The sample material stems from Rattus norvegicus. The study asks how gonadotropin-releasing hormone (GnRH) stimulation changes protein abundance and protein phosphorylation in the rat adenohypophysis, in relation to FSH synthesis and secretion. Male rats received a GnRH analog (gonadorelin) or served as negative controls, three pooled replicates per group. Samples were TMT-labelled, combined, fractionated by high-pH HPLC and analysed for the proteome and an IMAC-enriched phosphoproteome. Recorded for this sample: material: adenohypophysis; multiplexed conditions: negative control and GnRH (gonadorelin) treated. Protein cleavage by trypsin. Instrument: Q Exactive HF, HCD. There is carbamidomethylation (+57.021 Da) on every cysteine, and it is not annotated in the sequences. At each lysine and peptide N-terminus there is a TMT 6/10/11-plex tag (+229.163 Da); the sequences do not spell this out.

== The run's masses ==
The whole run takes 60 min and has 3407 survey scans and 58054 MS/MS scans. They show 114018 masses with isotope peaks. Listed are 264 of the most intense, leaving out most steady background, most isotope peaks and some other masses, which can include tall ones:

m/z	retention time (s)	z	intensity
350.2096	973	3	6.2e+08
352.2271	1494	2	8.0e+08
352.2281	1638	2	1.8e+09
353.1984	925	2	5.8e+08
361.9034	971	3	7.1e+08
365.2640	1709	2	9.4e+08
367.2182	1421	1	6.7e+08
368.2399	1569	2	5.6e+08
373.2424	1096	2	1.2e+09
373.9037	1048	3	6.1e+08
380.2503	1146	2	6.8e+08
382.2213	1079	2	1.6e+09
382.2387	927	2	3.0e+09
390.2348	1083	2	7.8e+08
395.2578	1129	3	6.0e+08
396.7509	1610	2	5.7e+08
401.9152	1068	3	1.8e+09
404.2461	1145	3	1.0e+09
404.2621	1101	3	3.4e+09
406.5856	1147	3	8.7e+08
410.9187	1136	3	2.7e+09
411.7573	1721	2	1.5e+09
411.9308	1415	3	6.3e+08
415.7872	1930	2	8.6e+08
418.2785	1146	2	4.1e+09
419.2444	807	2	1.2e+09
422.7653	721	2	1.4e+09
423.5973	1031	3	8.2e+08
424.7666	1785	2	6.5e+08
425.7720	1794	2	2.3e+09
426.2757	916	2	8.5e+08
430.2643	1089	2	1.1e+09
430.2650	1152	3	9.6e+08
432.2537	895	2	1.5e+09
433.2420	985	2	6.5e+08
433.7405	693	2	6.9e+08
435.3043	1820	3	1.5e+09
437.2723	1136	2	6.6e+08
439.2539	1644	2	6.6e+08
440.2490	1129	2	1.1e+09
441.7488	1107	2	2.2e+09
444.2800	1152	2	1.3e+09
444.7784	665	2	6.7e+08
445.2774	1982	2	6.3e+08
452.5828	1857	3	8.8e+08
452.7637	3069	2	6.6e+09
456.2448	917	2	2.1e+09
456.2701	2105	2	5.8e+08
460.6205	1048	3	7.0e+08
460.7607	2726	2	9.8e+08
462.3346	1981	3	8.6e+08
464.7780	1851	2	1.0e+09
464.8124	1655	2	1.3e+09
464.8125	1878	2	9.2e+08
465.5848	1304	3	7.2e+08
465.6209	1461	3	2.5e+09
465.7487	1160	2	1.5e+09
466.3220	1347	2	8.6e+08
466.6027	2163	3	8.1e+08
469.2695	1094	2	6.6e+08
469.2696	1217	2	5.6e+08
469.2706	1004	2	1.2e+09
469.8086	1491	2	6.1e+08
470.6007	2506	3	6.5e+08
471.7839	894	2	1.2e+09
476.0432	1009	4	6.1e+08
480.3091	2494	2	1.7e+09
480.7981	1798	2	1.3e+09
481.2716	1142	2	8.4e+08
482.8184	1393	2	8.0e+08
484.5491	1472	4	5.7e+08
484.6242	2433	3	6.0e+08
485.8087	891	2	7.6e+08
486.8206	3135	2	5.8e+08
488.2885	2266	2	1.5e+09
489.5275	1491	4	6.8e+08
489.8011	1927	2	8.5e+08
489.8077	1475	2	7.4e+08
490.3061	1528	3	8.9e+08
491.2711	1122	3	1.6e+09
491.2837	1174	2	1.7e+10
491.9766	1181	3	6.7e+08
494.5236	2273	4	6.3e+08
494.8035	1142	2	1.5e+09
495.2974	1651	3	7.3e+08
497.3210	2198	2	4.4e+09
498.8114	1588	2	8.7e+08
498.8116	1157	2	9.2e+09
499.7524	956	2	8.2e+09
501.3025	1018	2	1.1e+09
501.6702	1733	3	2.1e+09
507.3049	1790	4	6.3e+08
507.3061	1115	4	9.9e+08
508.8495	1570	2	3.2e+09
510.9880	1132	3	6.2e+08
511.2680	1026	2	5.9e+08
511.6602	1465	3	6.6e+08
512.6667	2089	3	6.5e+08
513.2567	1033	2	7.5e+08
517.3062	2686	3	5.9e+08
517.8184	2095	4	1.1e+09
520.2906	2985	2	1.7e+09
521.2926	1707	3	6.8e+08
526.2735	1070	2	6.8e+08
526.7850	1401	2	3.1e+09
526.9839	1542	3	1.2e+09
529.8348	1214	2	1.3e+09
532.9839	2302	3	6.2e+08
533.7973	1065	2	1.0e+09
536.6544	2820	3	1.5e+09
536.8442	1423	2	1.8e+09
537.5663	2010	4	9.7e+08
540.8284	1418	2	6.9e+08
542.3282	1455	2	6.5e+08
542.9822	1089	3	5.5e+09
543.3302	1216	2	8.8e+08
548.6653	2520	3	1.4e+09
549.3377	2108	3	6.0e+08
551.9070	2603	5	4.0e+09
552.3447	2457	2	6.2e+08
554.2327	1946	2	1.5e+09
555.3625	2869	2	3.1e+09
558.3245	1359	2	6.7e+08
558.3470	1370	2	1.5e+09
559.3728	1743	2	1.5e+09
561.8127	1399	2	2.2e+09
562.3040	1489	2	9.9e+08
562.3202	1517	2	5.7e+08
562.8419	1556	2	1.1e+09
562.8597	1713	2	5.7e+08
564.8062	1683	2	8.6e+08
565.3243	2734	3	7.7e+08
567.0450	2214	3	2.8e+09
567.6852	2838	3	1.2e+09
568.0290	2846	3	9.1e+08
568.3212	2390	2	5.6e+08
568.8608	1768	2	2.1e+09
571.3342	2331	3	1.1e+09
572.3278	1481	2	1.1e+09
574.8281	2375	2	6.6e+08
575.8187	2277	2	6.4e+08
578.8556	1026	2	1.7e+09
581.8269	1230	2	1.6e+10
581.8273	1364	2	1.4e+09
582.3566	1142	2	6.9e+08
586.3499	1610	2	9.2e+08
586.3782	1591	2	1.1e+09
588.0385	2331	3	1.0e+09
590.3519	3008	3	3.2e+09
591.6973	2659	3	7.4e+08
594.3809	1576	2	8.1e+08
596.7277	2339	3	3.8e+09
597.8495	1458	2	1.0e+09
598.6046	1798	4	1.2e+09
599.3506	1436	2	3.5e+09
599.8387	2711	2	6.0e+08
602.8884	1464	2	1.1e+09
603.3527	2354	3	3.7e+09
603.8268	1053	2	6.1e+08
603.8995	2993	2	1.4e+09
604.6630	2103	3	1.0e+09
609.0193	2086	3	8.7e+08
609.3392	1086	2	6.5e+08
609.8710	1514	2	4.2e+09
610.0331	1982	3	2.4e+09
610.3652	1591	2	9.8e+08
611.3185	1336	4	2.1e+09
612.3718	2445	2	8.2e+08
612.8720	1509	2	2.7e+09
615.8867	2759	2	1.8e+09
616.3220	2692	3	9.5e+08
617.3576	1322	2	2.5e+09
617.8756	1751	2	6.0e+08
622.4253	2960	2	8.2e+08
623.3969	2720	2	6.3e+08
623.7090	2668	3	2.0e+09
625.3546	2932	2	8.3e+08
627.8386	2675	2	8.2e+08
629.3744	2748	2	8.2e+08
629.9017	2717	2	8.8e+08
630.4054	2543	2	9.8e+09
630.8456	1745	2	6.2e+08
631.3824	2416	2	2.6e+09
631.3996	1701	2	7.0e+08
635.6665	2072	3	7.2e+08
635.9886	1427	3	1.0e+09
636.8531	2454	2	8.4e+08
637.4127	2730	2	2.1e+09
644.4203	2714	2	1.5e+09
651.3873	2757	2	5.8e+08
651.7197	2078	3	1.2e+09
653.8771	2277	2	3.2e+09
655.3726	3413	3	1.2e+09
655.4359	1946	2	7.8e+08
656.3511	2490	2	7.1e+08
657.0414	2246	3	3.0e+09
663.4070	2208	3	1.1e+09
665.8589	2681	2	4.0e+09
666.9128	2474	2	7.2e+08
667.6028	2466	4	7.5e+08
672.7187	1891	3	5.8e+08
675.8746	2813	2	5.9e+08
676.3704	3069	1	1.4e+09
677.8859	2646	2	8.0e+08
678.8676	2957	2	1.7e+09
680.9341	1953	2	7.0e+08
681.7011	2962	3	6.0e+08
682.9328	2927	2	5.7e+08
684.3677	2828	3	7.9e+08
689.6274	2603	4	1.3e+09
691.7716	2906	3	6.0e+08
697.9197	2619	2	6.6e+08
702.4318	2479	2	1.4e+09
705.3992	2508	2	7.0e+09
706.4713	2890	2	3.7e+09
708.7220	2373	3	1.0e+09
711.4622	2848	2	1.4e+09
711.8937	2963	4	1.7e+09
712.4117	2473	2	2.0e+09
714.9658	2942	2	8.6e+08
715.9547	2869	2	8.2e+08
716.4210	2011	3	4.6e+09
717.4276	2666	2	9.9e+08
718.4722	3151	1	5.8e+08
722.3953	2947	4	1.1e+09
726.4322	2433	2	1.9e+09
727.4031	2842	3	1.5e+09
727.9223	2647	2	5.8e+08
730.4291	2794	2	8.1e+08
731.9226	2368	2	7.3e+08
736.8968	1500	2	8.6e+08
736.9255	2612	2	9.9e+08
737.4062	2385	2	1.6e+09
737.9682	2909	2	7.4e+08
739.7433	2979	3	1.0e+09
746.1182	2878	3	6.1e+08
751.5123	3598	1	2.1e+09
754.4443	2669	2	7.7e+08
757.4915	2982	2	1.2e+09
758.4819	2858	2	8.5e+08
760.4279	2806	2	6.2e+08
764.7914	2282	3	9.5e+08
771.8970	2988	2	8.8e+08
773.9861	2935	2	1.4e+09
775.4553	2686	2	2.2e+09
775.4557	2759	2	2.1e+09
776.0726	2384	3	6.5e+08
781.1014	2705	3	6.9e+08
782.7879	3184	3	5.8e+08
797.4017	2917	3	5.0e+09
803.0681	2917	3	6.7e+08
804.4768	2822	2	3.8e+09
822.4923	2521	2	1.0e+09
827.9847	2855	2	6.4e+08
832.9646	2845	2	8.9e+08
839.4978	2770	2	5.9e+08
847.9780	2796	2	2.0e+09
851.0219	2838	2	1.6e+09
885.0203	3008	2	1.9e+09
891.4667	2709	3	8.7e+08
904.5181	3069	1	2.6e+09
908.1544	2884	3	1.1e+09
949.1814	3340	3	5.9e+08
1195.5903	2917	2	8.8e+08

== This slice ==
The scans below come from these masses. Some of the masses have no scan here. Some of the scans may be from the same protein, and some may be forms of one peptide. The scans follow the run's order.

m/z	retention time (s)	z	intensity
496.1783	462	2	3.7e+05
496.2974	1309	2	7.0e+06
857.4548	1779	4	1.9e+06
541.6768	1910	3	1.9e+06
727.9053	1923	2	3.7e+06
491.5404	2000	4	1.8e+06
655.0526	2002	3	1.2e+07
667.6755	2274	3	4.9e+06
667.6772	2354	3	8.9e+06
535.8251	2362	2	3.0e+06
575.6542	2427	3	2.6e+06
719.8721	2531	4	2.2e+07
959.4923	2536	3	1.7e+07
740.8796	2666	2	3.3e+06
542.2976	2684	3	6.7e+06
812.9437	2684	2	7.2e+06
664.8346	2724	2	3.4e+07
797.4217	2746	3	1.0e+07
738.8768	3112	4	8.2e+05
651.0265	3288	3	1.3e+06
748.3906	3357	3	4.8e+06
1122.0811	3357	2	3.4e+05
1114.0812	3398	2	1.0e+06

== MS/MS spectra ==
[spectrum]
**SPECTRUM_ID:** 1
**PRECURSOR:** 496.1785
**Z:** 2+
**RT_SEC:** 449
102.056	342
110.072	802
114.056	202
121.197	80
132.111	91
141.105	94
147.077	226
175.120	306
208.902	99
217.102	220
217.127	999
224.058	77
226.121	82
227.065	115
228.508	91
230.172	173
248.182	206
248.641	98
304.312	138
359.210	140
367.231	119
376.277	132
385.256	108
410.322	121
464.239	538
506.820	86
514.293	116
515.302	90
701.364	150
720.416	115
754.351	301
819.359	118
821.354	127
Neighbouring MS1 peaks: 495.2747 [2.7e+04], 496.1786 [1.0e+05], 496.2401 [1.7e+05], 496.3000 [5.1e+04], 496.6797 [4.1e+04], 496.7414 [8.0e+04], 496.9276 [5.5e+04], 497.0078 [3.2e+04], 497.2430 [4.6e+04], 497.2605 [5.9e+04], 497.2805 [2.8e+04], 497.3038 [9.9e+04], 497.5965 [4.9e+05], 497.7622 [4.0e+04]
Peptide call: no peptide assigned

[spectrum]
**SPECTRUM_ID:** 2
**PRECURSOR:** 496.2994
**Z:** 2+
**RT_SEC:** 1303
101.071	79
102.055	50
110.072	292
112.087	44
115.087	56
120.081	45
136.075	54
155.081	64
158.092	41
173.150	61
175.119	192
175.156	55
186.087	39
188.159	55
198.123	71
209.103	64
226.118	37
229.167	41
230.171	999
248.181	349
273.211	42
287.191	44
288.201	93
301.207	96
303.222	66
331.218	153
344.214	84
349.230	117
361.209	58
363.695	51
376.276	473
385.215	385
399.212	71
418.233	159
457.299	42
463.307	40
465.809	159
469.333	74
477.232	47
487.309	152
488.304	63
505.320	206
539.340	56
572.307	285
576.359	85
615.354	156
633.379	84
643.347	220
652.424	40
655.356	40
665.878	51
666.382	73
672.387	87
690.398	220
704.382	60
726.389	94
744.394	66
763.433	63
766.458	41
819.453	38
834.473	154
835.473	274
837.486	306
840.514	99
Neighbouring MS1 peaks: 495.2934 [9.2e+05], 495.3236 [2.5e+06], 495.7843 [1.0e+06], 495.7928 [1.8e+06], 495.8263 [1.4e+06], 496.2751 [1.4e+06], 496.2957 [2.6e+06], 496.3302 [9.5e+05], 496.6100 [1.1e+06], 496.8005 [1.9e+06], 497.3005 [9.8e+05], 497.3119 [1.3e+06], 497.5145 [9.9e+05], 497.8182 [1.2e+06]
Peptide call: FAAQGLR
Match probability: 25%
From: NADH dehydrogenase [ubiquinone] 1 beta subcomplex subunit 3 (Ndufb3l1, M0RA24), if the peptide is right
Fragment assignments:
101.071: imm Q
112.087: imm R-NH3
120.081: imm F
158.092: y1-NH3
175.119: y1
230.171: whole tag
288.201: y2
615.354: y6
704.382: b5

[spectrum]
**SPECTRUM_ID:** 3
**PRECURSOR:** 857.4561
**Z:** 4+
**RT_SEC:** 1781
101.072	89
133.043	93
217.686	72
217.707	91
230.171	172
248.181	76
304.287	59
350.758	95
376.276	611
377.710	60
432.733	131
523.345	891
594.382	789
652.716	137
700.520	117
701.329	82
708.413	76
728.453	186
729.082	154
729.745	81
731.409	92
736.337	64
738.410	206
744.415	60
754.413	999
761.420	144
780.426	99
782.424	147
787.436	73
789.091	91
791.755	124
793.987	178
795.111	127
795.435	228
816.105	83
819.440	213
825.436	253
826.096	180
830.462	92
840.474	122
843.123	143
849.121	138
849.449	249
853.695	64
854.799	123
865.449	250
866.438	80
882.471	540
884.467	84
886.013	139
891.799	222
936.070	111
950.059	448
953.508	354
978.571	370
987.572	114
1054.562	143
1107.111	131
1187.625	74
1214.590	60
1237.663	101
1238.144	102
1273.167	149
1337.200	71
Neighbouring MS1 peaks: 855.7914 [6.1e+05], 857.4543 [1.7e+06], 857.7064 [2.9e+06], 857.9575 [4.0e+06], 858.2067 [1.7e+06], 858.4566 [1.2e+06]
Peptide call: LKPGKQCSPSQGPCCTAQCAFK
Match probability: 99%
From: Disintegrin and metalloproteinase domain-containing protein 10 (Adam10, Q10743)
Fragment assignments:
101.072: imm Q
133.043: imm C(cam)
230.171: whole tag
350.758: b2++
376.276: y1
377.710: y4++
523.345: y2
594.382: y3
652.716: b12+++
700.520: b2
736.337: y10++
738.410: b14+++
754.413: y4
791.755: b15+++
793.987: b8++
825.436: b16+++
849.121: b17+++
849.449: b17+++ M+1
865.449: y5-NH3
882.471: y5
891.799: b18+++
950.059: b11++
953.508: y6
978.571: b12++
1054.562: y7
1107.111: b14++
1214.590: y8
1273.167: b17++
1337.200: b18++

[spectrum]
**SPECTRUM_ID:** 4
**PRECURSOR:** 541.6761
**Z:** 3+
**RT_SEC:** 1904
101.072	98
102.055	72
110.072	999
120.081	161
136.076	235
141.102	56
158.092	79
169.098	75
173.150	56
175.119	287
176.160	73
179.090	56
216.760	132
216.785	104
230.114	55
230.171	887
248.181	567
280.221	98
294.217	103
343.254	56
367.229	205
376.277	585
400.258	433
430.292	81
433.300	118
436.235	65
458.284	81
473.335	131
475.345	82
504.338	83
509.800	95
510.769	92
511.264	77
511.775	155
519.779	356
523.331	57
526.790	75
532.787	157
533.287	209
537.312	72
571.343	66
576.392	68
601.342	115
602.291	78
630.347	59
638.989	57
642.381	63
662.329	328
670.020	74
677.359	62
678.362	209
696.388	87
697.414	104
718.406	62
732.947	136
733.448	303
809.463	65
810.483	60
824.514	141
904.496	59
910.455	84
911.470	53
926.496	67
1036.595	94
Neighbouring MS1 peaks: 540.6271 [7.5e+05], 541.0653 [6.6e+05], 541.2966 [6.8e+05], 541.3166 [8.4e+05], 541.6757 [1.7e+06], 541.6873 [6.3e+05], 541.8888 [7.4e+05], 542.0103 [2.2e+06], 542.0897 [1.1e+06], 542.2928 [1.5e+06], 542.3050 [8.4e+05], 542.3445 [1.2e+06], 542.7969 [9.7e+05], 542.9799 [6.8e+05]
Peptide call: KPDFTTVK
Match probability: 99%
From: Immunoglobulin superfamily, DCC subclass, member 4 (Igdcc4, A0ABK0LS12)
Fragment assignments:
120.081: imm F
230.171: whole tag
294.217: b1++
376.277: y1
400.258: b3++
475.345: y2
576.392: y3
824.514: y5
1036.595: y7

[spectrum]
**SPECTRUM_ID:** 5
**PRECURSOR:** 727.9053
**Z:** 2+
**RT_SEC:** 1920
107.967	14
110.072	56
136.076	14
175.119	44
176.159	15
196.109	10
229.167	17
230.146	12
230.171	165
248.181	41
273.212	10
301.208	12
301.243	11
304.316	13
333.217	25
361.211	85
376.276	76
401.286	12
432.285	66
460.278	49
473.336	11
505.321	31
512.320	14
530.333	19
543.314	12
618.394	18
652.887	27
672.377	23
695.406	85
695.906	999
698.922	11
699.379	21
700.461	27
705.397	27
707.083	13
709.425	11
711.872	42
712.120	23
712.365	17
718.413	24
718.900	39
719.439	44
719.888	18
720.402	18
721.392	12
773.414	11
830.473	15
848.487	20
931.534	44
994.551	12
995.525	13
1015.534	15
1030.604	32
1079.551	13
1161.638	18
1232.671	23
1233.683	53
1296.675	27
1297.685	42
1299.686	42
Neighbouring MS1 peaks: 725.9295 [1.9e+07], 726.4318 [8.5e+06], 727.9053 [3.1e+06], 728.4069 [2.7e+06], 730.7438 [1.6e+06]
Peptide call: MVM[+15.9949]ETIEK
Match probability: 99%
From: Splicing factor 3B subunit 1 (Sf3b1, G3V7T6)
Fragment assignments:
230.171: whole tag
333.217: a1
361.211: b1
376.276: y1
432.285: a2
460.278: b2
505.321: y2
543.314: b3-CH4SO
618.394: y3
695.906: precursor-CH4SO++
718.900: precursor-H2O++
719.439: y4
830.473: y5-H2O
848.487: y5
931.534: y6-CH4SO
995.525: y6
1015.534: b7-CH4SO
1079.551: b7

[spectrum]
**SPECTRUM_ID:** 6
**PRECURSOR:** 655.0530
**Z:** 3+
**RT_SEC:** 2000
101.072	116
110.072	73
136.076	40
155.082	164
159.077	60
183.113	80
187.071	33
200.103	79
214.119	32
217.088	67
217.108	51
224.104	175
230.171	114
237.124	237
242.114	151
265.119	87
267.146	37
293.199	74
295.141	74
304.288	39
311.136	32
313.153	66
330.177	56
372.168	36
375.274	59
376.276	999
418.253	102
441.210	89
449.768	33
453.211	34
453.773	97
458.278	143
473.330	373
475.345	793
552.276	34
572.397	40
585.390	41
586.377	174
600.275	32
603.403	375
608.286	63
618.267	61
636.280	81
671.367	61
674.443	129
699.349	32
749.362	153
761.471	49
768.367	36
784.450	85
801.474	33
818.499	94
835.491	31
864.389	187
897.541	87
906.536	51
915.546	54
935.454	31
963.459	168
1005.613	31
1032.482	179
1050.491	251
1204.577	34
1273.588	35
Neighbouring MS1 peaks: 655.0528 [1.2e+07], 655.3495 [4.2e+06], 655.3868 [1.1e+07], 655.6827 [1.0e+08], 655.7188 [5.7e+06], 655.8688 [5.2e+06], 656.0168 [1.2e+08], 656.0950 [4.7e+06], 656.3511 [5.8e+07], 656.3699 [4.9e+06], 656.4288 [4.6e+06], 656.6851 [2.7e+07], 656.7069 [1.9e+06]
Peptide call: HLLNQAVGEEAVPK
Match probability: 90%
From: Nuclear speckle splicing regulatory protein 1 (Nsrp1, Q4FZU3)
Fragment assignments:
101.072: imm Q
110.072: imm H
230.171: whole tag
376.276: y1
418.253: b5++
453.773: b6++
473.330: y2
572.397: y3
835.491: b5
906.536: b6
1005.613: b7

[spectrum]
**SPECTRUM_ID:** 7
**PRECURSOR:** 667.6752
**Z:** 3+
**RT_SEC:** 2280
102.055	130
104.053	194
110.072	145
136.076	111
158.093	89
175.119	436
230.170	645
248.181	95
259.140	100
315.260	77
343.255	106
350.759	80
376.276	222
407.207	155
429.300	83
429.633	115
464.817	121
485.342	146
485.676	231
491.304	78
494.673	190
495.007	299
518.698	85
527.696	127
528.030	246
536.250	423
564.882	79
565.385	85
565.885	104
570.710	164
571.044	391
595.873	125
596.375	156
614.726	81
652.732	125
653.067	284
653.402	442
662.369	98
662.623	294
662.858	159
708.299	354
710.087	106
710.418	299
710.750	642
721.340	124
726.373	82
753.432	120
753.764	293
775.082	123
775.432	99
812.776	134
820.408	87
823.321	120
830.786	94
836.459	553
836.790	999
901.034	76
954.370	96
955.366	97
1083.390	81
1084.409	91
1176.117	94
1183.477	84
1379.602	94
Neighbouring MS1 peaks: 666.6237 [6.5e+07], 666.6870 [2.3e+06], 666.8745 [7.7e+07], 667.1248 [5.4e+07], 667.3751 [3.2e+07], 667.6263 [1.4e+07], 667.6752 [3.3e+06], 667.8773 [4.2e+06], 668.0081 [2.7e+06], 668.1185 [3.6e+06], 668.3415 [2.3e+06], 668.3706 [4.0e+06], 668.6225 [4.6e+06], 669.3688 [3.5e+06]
Peptide call: SSEMGVENVILGM[+15.9949]PHR
Match probability: 90%
From: 2-oxoglutarate dehydrogenase-like, mitochondrial (Ogdhl, D3ZQD3)
Fragment assignments:
102.055: imm E
104.053: imm M
110.072: imm H
158.093: y1-NH3
175.119: y1
230.170: whole tag
662.369: y6-CH4SO
721.340: b5
726.373: y6
820.408: b6
Apparently also in the isolation window: IKVEKPVVEMDGDEMTR (4+), giving y3 407.207, y4 536.250, y6 708.299, y7 823.321, y8 954.370

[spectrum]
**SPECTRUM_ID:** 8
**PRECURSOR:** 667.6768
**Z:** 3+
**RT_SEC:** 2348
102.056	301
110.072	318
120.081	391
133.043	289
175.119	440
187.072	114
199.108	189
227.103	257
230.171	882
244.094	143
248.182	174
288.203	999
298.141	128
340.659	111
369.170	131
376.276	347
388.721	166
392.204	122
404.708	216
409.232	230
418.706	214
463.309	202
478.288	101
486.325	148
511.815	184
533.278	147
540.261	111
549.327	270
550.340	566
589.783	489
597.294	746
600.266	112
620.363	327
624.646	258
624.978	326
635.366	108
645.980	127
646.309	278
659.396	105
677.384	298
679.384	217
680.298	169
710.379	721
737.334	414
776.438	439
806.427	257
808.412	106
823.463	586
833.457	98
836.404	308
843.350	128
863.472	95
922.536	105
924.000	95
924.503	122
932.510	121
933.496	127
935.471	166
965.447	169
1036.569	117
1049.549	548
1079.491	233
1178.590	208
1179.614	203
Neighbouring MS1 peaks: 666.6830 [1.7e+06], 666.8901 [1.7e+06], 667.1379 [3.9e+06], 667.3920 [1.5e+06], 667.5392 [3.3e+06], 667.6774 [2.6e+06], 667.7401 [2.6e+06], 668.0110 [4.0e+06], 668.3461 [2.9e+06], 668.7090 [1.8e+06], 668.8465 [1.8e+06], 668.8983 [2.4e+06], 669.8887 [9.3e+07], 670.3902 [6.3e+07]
Peptide call: SSEM[+15.9949]GVENVILGMPHR
Match probability: 99%
From: 2-oxoglutarate dehydrogenase-like, mitochondrial (Ogdhl, D3ZQD3)
Fragment assignments:
102.056: imm E
110.072: imm H
175.119: y1
230.171: whole tag
392.204: y3-NH3
409.232: y3
533.278: b3
597.294: y5
710.379: y6
737.334: b5
808.412: a6
823.463: y7
836.404: b6
922.536: y8
965.447: b7
1036.569: y9
1079.491: b8
Apparently also in the isolation window: FTAAGEECGNIQKPEACFSPESSK (5+), giving y1 376.276, y2 463.309, b2 478.288, b3 549.327, y3 550.340, b4 620.363, b5 677.384, y4 679.384, y5 776.438, b6 806.427, y6 863.472, b7 935.471

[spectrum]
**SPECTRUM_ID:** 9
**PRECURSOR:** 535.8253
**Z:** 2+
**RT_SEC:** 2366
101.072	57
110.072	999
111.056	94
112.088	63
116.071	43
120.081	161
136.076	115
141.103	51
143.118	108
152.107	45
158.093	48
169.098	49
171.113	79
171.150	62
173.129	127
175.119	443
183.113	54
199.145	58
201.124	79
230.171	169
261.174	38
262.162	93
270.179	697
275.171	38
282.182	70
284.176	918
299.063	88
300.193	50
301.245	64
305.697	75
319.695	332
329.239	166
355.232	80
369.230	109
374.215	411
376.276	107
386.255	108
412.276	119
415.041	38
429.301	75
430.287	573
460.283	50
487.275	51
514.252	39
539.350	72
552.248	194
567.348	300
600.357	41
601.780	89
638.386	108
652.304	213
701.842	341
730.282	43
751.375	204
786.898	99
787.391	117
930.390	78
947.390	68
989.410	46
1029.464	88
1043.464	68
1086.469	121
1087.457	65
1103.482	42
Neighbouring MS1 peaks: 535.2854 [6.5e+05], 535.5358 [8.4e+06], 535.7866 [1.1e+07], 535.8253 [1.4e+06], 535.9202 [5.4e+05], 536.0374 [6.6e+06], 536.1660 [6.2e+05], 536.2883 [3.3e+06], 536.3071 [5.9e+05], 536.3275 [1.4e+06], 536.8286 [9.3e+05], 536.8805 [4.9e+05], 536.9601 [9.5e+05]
Peptide call: unknown

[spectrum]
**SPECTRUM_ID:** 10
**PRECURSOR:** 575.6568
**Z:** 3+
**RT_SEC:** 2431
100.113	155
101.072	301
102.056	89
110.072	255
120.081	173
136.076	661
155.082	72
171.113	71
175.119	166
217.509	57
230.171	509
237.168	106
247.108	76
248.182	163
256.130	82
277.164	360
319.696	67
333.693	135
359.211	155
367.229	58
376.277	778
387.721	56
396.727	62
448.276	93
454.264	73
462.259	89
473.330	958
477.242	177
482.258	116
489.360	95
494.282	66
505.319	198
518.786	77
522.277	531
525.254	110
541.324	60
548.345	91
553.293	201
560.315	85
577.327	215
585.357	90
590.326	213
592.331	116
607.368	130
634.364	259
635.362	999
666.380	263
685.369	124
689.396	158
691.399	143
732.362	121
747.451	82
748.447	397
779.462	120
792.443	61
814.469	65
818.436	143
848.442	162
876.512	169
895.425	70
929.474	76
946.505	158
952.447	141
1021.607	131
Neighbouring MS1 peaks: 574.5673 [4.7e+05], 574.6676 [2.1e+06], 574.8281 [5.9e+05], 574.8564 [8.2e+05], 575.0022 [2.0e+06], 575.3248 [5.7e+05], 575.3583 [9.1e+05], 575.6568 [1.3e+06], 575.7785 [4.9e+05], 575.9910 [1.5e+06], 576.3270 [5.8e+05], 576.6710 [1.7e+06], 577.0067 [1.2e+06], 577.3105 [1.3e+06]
Peptide call: HN[+0.9840]ALIQEVISQSR
Match probability: 99%
From: Cullin 2 (Cul2, D4A0H4)
Fragment assignments:
101.072: imm Q
102.056: imm E
110.072: imm H
175.119: y1
230.171: whole tag
333.693: b4++
367.229: b1
454.264: b6++
477.242: y4
482.258: b2
518.786: b7++
553.293: b3
590.326: y5
666.380: b4
689.396: y6
779.462: b5
818.436: y7
929.474: y8-NH3
946.505: y8

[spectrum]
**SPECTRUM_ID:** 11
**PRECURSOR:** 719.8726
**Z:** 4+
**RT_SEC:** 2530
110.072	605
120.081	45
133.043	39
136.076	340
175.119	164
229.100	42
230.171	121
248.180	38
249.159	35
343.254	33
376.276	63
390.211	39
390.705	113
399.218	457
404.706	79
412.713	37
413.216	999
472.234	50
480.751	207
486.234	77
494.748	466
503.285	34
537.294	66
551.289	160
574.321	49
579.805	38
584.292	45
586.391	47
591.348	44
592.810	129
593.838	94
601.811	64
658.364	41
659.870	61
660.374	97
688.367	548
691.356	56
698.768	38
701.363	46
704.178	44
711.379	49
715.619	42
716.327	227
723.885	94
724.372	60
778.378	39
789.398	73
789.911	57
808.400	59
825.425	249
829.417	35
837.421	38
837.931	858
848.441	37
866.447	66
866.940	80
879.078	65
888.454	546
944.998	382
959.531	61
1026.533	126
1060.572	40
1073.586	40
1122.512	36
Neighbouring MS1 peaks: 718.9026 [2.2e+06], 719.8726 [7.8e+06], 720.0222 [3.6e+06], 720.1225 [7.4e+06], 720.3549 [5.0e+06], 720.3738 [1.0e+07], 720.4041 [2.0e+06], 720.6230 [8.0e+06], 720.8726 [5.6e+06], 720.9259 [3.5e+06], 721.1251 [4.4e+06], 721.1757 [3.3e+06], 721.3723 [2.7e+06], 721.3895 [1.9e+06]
Peptide call: ICANHYITPMMELKPNAGSDR
Match probability: 99%
From: RAN binding protein 1 (Ranbp1, D4A2G9)
Fragment assignments:
110.072: imm H
133.043: imm C(cam)
136.076: imm Y
175.119: y1
229.100: internal PM
230.171: whole tag
343.254: b1
404.706: b5-NH3++
413.216: b5++
486.234: b6-NH3++
494.748: b6++
503.285: b2
537.294: y8++
551.289: b7++
574.321: b3
592.810: b8-H2O++
593.838: y9++
601.811: b8++
658.364: y10++
660.374: a4
688.367: b4
715.619: precursor-NH3++++
716.327: y7
723.885: y11++
789.398: y12++
808.400: b5-NH3
825.425: b5
829.417: y13-NH3++
837.931: y13++
888.454: y14++
944.998: y15++
959.531: internal PMMELK
1026.533: y16++
1073.586: y8

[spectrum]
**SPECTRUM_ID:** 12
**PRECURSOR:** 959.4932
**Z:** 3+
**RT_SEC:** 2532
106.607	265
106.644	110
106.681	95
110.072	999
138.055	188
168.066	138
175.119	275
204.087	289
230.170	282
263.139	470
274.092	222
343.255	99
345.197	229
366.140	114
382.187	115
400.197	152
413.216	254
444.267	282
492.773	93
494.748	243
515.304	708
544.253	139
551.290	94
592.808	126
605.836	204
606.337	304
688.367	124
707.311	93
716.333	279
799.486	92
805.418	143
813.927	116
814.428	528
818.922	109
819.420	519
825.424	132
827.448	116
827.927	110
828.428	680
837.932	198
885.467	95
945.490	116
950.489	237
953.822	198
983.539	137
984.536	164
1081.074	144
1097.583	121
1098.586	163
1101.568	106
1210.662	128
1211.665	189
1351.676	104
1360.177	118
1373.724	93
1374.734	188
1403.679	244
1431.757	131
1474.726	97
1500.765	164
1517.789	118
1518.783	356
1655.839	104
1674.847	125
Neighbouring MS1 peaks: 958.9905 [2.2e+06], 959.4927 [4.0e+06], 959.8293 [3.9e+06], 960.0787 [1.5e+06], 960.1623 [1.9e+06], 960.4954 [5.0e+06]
Same neutral mass as scan 11, in a different charge state and at about the same time. Recurring here: that scan's b4, b5, b5++, b6++, b7++, y1, y7 and y13++.
Peptide call: ICANHYITPMMELKPNAGSDR
Match probability: 90%
From: RAN binding protein 1 (Ranbp1, D4A2G9)
Fragment assignments:
110.072: imm H
175.119: y1
230.170: whole tag
343.255: b1
413.216: b5++
494.748: b6++
551.290: b7++
592.808: b8-H2O++
688.367: b4
716.333: y7
825.424: b5
837.932: y13++
953.822: precursor-NH3+++
1081.074: b14++
1101.568: b7
1351.676: b20++
1674.847: y13

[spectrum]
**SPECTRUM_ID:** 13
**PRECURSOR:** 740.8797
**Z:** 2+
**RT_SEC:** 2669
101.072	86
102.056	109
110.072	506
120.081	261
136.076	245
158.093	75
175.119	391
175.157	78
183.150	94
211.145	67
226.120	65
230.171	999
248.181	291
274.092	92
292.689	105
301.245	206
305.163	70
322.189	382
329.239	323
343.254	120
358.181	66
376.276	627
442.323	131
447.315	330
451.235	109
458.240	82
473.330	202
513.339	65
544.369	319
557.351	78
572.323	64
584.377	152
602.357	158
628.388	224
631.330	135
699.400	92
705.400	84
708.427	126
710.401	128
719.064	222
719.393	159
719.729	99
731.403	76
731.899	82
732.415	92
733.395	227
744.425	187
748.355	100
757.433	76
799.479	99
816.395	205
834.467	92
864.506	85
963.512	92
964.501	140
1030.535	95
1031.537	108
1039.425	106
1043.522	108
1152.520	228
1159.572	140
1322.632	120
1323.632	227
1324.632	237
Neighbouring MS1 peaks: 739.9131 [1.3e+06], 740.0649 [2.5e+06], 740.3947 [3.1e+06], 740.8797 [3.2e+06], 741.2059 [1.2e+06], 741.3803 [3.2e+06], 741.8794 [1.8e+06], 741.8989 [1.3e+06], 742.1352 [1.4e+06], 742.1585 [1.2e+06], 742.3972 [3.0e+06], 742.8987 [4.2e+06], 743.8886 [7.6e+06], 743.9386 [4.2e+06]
Peptide call: VLCMPAEEFR
Match probability: 99%
From: N-lysine methyltransferase SETD6 (Setd6, D3ZSK5)
Fragment assignments:
102.056: imm E
120.081: imm F
158.093: y1-NH3
175.119: y1
230.171: whole tag
301.245: a1
305.163: y2-NH3
322.189: y2
329.239: b1
442.323: b2
451.235: y3
602.357: b3
705.400: a4
733.395: b4
1030.535: b7
1031.537: b7 M+1
1152.520: y9
1159.572: b8
Apparently also in the isolation window: SPSAEDVAGVLESYHAK (3+), giving y1 376.276, y2 447.315, b4 572.323, y3 584.377, b6 816.395, y5 834.467, y6 963.512, b9 1043.522

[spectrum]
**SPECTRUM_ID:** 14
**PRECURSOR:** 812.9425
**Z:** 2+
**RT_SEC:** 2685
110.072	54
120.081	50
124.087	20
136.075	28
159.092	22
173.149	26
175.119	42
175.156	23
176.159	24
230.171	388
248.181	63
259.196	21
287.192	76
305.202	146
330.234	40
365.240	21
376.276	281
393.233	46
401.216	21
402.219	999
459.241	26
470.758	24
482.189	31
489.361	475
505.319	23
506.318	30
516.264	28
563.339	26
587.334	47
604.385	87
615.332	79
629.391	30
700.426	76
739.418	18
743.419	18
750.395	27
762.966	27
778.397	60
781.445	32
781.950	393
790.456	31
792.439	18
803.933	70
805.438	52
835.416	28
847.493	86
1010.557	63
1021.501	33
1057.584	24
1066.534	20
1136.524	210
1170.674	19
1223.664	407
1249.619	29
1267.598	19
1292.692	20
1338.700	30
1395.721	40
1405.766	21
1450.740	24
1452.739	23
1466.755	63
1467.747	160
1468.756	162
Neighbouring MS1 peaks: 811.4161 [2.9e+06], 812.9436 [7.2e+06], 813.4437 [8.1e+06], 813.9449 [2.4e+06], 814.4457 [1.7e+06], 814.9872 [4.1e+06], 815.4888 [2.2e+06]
Peptide call: GN[+0.9840]GGVYGWDLK
Match probability: 99%
From: Dolichol-phosphate mannosyltransferase subunit 1 (rCG_32280, A6JXN6)
Fragment assignments:
136.075: imm Y
159.092: imm W
230.171: whole tag
259.196: a1
287.192: b1
376.276: y1
402.219: b2
459.241: b3
489.361: y2
516.264: b4
587.334: a5
604.385: y3
615.332: b5
778.397: b6
790.456: y4
803.933: precursor-H2O++
835.416: b7
847.493: y5
1010.557: y6
1021.501: b8
1136.524: b9
1223.664: y9
1249.619: b10
1338.700: y10

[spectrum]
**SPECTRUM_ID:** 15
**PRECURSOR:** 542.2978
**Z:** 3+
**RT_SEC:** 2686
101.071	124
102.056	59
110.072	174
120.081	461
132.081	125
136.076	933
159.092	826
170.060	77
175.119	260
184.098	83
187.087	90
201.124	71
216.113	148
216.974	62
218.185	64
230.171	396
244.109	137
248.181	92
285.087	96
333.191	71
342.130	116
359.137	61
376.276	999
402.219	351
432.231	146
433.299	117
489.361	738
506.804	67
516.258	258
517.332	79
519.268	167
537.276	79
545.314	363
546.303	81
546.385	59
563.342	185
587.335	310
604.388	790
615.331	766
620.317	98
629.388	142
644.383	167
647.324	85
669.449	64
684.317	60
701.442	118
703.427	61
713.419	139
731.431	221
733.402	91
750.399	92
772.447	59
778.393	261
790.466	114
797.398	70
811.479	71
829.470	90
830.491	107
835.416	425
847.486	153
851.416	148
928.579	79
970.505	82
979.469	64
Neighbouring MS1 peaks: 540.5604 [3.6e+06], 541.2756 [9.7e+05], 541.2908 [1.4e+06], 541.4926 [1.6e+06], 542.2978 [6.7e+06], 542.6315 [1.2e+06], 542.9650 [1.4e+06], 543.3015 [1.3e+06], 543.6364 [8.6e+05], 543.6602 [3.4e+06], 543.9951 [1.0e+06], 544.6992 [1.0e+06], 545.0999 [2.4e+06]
Same neutral mass as scan 14, in a different charge state and at about the same time. The peaks in common include that scan's b5, b6, b7, y1, y2, y3, y4 and y5.
Peptide call: GN[+0.9840]GGVYGWDLK
Match probability: 98%
From: Dolichol-phosphate mannosyltransferase subunit 1 (rCG_32280, A6JXN6)
Fragment assignments:
136.076: imm Y
159.092: imm W
216.113: internal GW-CO
230.171: whole tag
244.109: internal GW
359.137: internal GWD
376.276: y1
402.219: b2
489.361: y2
516.258: b4
546.303: y7-H2O++
587.335: a5
604.388: y3
615.331: b5
750.399: a6
778.393: b6
790.466: y4
829.470: y5-H2O
835.416: b7
847.486: y5

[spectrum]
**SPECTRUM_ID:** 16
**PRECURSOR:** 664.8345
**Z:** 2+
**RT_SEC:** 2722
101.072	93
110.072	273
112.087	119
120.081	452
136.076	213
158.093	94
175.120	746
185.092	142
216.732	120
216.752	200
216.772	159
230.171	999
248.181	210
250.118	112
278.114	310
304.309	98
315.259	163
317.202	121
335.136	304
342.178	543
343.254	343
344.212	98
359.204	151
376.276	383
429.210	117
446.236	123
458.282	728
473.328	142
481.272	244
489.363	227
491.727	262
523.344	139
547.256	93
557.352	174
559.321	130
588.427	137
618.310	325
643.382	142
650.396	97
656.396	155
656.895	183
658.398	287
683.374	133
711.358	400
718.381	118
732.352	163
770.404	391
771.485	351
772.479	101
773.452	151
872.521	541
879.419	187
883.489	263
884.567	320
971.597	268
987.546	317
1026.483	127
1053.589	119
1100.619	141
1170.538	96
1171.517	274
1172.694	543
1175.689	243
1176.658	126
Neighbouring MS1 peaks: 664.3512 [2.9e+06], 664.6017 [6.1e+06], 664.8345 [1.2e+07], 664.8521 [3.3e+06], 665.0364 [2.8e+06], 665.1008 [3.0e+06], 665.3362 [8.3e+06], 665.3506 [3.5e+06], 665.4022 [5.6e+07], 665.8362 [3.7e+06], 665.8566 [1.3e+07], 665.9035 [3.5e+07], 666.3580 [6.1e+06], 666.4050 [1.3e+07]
Peptide call: SWDNFFQR
Match probability: 98%
From: 2-oxoglutarate dehydrogenase-like, mitochondrial (Ogdhl, D3ZQD3)
Fragment assignments:
101.072: imm Q
112.087: imm R-NH3
120.081: imm F
158.093: y1-NH3
175.120: y1
230.171: whole tag
317.202: b1
618.310: b3
711.358: y5
732.352: b4
879.419: b5
1026.483: b6

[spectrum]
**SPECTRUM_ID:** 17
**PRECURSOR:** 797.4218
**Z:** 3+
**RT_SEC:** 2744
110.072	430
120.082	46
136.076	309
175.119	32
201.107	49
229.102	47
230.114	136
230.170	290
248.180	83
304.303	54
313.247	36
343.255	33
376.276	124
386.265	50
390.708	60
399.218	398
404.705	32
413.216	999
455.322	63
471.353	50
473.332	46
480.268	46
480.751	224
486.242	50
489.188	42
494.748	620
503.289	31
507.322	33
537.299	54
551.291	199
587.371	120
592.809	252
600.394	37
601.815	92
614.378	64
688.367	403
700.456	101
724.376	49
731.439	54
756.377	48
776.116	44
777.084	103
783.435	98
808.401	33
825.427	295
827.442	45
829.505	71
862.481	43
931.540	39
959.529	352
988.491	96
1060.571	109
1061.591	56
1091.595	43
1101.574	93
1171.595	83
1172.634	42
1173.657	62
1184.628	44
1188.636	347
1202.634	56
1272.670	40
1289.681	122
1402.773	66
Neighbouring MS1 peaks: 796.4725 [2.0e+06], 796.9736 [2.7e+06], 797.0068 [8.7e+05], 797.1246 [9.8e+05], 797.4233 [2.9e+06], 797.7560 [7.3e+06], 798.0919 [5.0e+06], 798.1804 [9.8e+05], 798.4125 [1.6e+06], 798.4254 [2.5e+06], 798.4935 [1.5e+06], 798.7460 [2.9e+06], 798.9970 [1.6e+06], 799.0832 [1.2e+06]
Against scan 12, this peptide measures about 486.21 Da lighter. Shared peaks include that scan's b1, b4, b5, b5++, b6++, b7 and b7++. Moved by the same mass: scan 12's y7 to 230.114 (y2 here), y13 to 1188.636 (y8 here).
Peptide call: ICANHYITPMMELKPN
Match probability: 99%
From: RAN binding protein 1 (Ranbp1, D4A2G9)
Fragment assignments:
110.072: imm H
136.076: imm Y
201.107: internal PM-CO
229.102: internal PM
230.114: y2
230.170: whole tag
343.255: b1
404.705: b5-NH3++
413.216: b5++
455.322: internal KP
471.353: internal LK
489.188: internal PMME
494.748: b6++
503.289: b2
551.291: b7++
587.371: y3
592.809: b8-H2O++
600.394: internal ELK
601.815: b8++
688.367: b4
700.456: y4
731.439: internal MELK
808.401: b5-NH3
825.427: b5
829.505: y5
959.529: internal PMMELK
988.491: b6
1101.574: b7
1188.636: y8
1289.681: y9
1402.773: y10

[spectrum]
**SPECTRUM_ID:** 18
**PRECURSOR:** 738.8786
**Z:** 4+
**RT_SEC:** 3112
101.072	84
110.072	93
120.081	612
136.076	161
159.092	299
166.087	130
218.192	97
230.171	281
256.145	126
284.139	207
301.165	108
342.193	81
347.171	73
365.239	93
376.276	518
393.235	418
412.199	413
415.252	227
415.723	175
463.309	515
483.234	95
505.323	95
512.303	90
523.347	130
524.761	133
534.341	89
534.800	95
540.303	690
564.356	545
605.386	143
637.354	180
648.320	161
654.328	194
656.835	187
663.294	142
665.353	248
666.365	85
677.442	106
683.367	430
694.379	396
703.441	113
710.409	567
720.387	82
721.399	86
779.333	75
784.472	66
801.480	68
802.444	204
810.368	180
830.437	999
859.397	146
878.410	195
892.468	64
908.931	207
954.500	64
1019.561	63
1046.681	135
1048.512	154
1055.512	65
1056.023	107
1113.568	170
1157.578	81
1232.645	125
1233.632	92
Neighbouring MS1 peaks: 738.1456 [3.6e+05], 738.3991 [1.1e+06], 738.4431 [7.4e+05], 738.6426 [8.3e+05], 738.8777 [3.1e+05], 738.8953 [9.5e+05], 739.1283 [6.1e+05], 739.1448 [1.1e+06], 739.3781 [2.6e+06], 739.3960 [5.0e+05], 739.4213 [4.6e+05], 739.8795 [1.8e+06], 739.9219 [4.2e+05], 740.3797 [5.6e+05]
Peptide call: DFDDGVLGLAWVGAPSGSSGGICEK
Match probability: 90%
From: Disintegrin and metalloproteinase domain-containing protein 10 (Adam10, Q10743)
Fragment assignments:
120.081: imm F
159.092: imm W
230.171: whole tag
376.276: y1
505.323: y2
524.761: y8-H2O++
648.320: y3-NH3
654.328: y11++
665.353: y3
779.333: b5
878.410: b6
892.468: y6
1048.512: b8
1232.645: b10

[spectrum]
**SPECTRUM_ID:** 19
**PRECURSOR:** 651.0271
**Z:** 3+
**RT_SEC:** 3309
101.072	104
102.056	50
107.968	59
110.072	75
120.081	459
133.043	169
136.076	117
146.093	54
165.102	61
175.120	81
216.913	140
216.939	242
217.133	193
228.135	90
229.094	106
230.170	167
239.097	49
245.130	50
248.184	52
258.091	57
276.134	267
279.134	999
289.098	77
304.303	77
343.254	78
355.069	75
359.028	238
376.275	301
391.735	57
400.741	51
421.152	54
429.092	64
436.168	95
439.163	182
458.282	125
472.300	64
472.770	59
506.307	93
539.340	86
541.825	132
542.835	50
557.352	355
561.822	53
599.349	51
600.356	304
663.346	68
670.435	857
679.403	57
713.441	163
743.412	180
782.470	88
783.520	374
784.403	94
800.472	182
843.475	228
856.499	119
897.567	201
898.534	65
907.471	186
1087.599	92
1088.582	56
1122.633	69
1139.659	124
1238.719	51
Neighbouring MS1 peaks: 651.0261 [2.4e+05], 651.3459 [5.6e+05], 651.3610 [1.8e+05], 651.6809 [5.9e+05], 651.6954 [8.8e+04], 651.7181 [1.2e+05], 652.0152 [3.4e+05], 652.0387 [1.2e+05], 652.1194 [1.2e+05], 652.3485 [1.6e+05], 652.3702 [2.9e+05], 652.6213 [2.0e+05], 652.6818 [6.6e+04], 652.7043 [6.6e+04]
Peptide call: LEQISPFPFDLIM[+15.9949]R
Match probability: 99%
From: 2-oxoglutarate dehydrogenase-like, mitochondrial (Ogdhl, D3ZQD3)
Fragment assignments:
101.072: imm Q
102.056: imm E
120.081: imm F
175.120: y1
230.170: whole tag
343.254: b1
472.300: b2
599.349: y5-CH4SO
600.356: b3
663.346: y5
713.441: b4
782.470: b5-H2O
800.472: b5
843.475: y7-CH4SO
907.471: y7
1087.599: y9-CH4SO

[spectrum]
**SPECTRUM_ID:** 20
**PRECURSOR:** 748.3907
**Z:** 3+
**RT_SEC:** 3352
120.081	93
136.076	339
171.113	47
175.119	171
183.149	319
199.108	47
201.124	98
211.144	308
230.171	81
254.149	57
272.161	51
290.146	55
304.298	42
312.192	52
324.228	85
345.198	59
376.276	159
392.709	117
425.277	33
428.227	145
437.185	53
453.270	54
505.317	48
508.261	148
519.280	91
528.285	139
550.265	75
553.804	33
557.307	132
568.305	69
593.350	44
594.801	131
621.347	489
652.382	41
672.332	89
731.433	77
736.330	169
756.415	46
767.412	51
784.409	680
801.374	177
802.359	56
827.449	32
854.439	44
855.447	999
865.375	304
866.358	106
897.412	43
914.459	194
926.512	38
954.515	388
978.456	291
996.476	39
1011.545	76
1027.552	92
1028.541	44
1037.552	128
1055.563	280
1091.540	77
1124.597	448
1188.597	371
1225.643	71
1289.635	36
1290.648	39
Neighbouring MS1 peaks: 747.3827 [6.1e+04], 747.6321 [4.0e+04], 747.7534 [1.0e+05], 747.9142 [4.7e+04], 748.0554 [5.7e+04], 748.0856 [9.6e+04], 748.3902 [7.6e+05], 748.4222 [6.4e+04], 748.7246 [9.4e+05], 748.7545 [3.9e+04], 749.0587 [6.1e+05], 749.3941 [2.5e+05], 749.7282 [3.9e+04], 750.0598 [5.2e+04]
Peptide call: DYIYAVTPLLEDALM[+15.9949]DR
Match probability: 99%
From: Splicing factor 3B subunit 1 (Sf3b1, G3V7T6)
Fragment assignments:
136.076: imm Y
171.113: internal AV
175.119: y1
183.149: internal PL-CO
199.108: internal TP
201.124: internal VT
211.144: internal PL
230.171: whole tag
254.149: internal AVT-H2O
272.161: internal AVT
290.146: y2
312.192: internal TPL
324.228: internal PLL
345.198: b1
425.277: internal TPLL
437.185: y3
453.270: internal PLLE
508.261: b2
550.265: y4
557.307: y5-CH4SO
593.350: a3
594.801: y10++
621.347: b3
672.332: y6-CH4SO
736.330: y6
756.415: a4
784.409: b4
801.374: y7-CH4SO
827.449: a5
855.447: b5
865.375: y7
914.459: y8-CH4SO
954.515: b6
978.456: y8
1037.552: b7-H2O
1055.563: b7
1091.540: y9
1124.597: y10-CH4SO
1188.597: y10
1225.643: y11-CH4SO
1289.635: y11
1290.648: y11 M+1

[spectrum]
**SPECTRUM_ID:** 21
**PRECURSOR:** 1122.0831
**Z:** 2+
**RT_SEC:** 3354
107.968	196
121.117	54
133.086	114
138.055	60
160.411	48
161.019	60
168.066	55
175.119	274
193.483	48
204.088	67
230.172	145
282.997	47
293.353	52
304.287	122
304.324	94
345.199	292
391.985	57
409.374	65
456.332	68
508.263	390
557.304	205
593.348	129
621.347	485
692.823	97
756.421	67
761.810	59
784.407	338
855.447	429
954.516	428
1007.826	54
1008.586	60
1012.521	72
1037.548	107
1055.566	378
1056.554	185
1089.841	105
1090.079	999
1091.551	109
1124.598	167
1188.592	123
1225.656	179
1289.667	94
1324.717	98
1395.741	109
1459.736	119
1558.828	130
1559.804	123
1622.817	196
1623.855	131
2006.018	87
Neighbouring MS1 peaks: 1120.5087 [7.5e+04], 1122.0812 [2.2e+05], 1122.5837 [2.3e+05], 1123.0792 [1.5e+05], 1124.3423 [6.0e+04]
The same neutral mass as scan 20, at another charge and at about the same time. The peaks in common include that scan's b3, b4, b5, b6, b7, y1, y9 and y10.
Peptide call: DYIYAVTPLLEDALM[+15.9949]DR
Match probability: 99%
From: Splicing factor 3B subunit 1 (Sf3b1, G3V7T6)
Fragment assignments:
175.119: y1
230.172: whole tag
345.199: b1
508.263: b2
557.304: y5-CH4SO
593.348: a3
621.347: b3
756.421: a4
784.407: b4
855.447: b5
954.516: b6
1037.548: b7-H2O
1055.566: b7
1090.079: precursor-CH4SO++
1091.551: y9
1124.598: y10-CH4SO
1188.592: y10
1324.717: y12-CH4SO
1459.736: y13
1622.817: y14

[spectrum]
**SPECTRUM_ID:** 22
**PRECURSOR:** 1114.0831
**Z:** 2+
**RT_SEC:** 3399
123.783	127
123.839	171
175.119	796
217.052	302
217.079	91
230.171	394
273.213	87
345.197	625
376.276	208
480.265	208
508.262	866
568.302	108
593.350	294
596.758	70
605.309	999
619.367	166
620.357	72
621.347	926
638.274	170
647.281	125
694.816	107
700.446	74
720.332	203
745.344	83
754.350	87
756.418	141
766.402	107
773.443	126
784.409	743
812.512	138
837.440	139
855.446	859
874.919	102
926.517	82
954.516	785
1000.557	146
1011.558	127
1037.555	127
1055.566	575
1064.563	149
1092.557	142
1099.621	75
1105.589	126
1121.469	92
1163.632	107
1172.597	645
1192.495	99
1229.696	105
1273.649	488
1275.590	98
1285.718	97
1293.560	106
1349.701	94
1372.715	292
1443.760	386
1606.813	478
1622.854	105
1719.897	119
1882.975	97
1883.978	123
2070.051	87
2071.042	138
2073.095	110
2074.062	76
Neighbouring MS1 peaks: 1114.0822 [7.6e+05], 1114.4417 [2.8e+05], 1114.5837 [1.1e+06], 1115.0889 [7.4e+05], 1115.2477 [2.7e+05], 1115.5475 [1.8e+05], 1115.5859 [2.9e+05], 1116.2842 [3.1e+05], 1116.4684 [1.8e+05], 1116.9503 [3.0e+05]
Relative to scan 20, the neutral mass is about 16.00 Da lighter. Shared peaks include scan 20's b1, b2, b3, b4, b5, b6, b7 and y1. Moved by the same mass: scan 20's y6 to 720.332, y10 to 1172.597, y11 to 1273.649.
Peptide call: DYIYAVTPLLEDALMDR
Match probability: 99%
From: Splicing factor 3B subunit 1 (Sf3b1, G3V7T6)
Fragment assignments:
175.119: y1
230.171: whole tag
345.197: b1
480.265: a2
508.262: b2
568.302: internal PLLED
593.350: a3
605.309: y5
621.347: b3
720.332: y6
756.418: a4
766.402: b4-H2O
784.409: b4
837.440: b5-H2O
855.446: b5
926.517: a6
954.516: b6
1037.555: b7-H2O
1055.566: b7
1172.597: y10
1273.649: y11
1372.715: y12
1443.760: y13
1606.813: y14
1622.854: b12
1719.897: y15
1882.975: y16
1883.978: y16 M+1
Apparently also in the isolation window: M[+15.9949]QEQDEDATLTQLATAWVNLAM[+15.9949]GGEK (3+), giving y1 376.276, y8 1064.563, b7 1121.469, y9 1163.632, b8 1192.495

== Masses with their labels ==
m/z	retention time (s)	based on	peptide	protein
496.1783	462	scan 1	unknown	-
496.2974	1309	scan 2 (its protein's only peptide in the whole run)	FAAQGLR (only a guess)	Ndufb3l1, if the peptide is right (rests on one peptide)
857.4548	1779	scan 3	LKPGKQCSPSQGPCCTAQCAFK	Adam10
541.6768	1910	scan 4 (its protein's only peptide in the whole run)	KPDFTTVK	Igdcc4 (rests on one peptide)
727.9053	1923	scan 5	MVM[+15.9949]ETIEK	Sf3b1
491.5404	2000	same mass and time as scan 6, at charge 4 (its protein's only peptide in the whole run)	HLLNQAVGEEAVPK	Nsrp1 (rests on one peptide)
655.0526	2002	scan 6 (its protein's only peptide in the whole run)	HLLNQAVGEEAVPK	Nsrp1 (rests on one peptide)
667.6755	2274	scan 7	SSEMGVENVILGM[+15.9949]PHR	Ogdhl
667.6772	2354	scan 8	SSEM[+15.9949]GVENVILGMPHR	Ogdhl
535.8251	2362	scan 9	unknown	-
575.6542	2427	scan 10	HN[+0.9840]ALIQEVISQSR	Cul2
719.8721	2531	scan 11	ICANHYITPMMELKPNAGSDR	Ranbp1
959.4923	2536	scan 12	ICANHYITPMMELKPNAGSDR	Ranbp1
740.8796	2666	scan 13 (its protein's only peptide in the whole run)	VLCMPAEEFR	Setd6 (rests on one peptide)
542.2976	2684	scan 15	GN[+0.9840]GGVYGWDLK	Dolichol-phosphate mannosyltransferase subunit 1 (A6JXN6)
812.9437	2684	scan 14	GN[+0.9840]GGVYGWDLK	Dolichol-phosphate mannosyltransferase subunit 1 (A6JXN6)
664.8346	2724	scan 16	SWDNFFQR	Ogdhl
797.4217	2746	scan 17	ICANHYITPMMELKPN	Ranbp1
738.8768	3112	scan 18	DFDDGVLGLAWVGAPSGSSGGICEK	Adam10
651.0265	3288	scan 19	LEQISPFPFDLIM[+15.9949]R	Ogdhl
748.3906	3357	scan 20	DYIYAVTPLLEDALM[+15.9949]DR	Sf3b1
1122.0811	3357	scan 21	DYIYAVTPLLEDALM[+15.9949]DR	Sf3b1
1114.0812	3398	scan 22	DYIYAVTPLLEDALMDR	Sf3b1

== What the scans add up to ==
- Scans 3 and 18: 2 peptides of Disintegrin and metalloproteinase domain-containing protein 10 (Adam10, Q10743). These scans cover residues 323-347 and 498-519 of its 749 residues.
- Scans 5, 20, 21 and 22: 2 peptides of Splicing factor 3B subunit 1 (Sf3b1, G3V7T6). These scans cover residues 867-874 and 1164-1180 of its 1304 residues.
- Scans 7, 8, 16 and 19: 3 peptides of 2-oxoglutarate dehydrogenase-like, mitochondrial (Ogdhl, D3ZQD3). These scans cover residues 69-76, 284-299 and 916-929 of its 1010 residues.
- Scans 11, 12 and 17: 2 peptides of RAN binding protein 1 (Ranbp1, D4A2G9). These scans cover residues 114-134 of its 219 residues.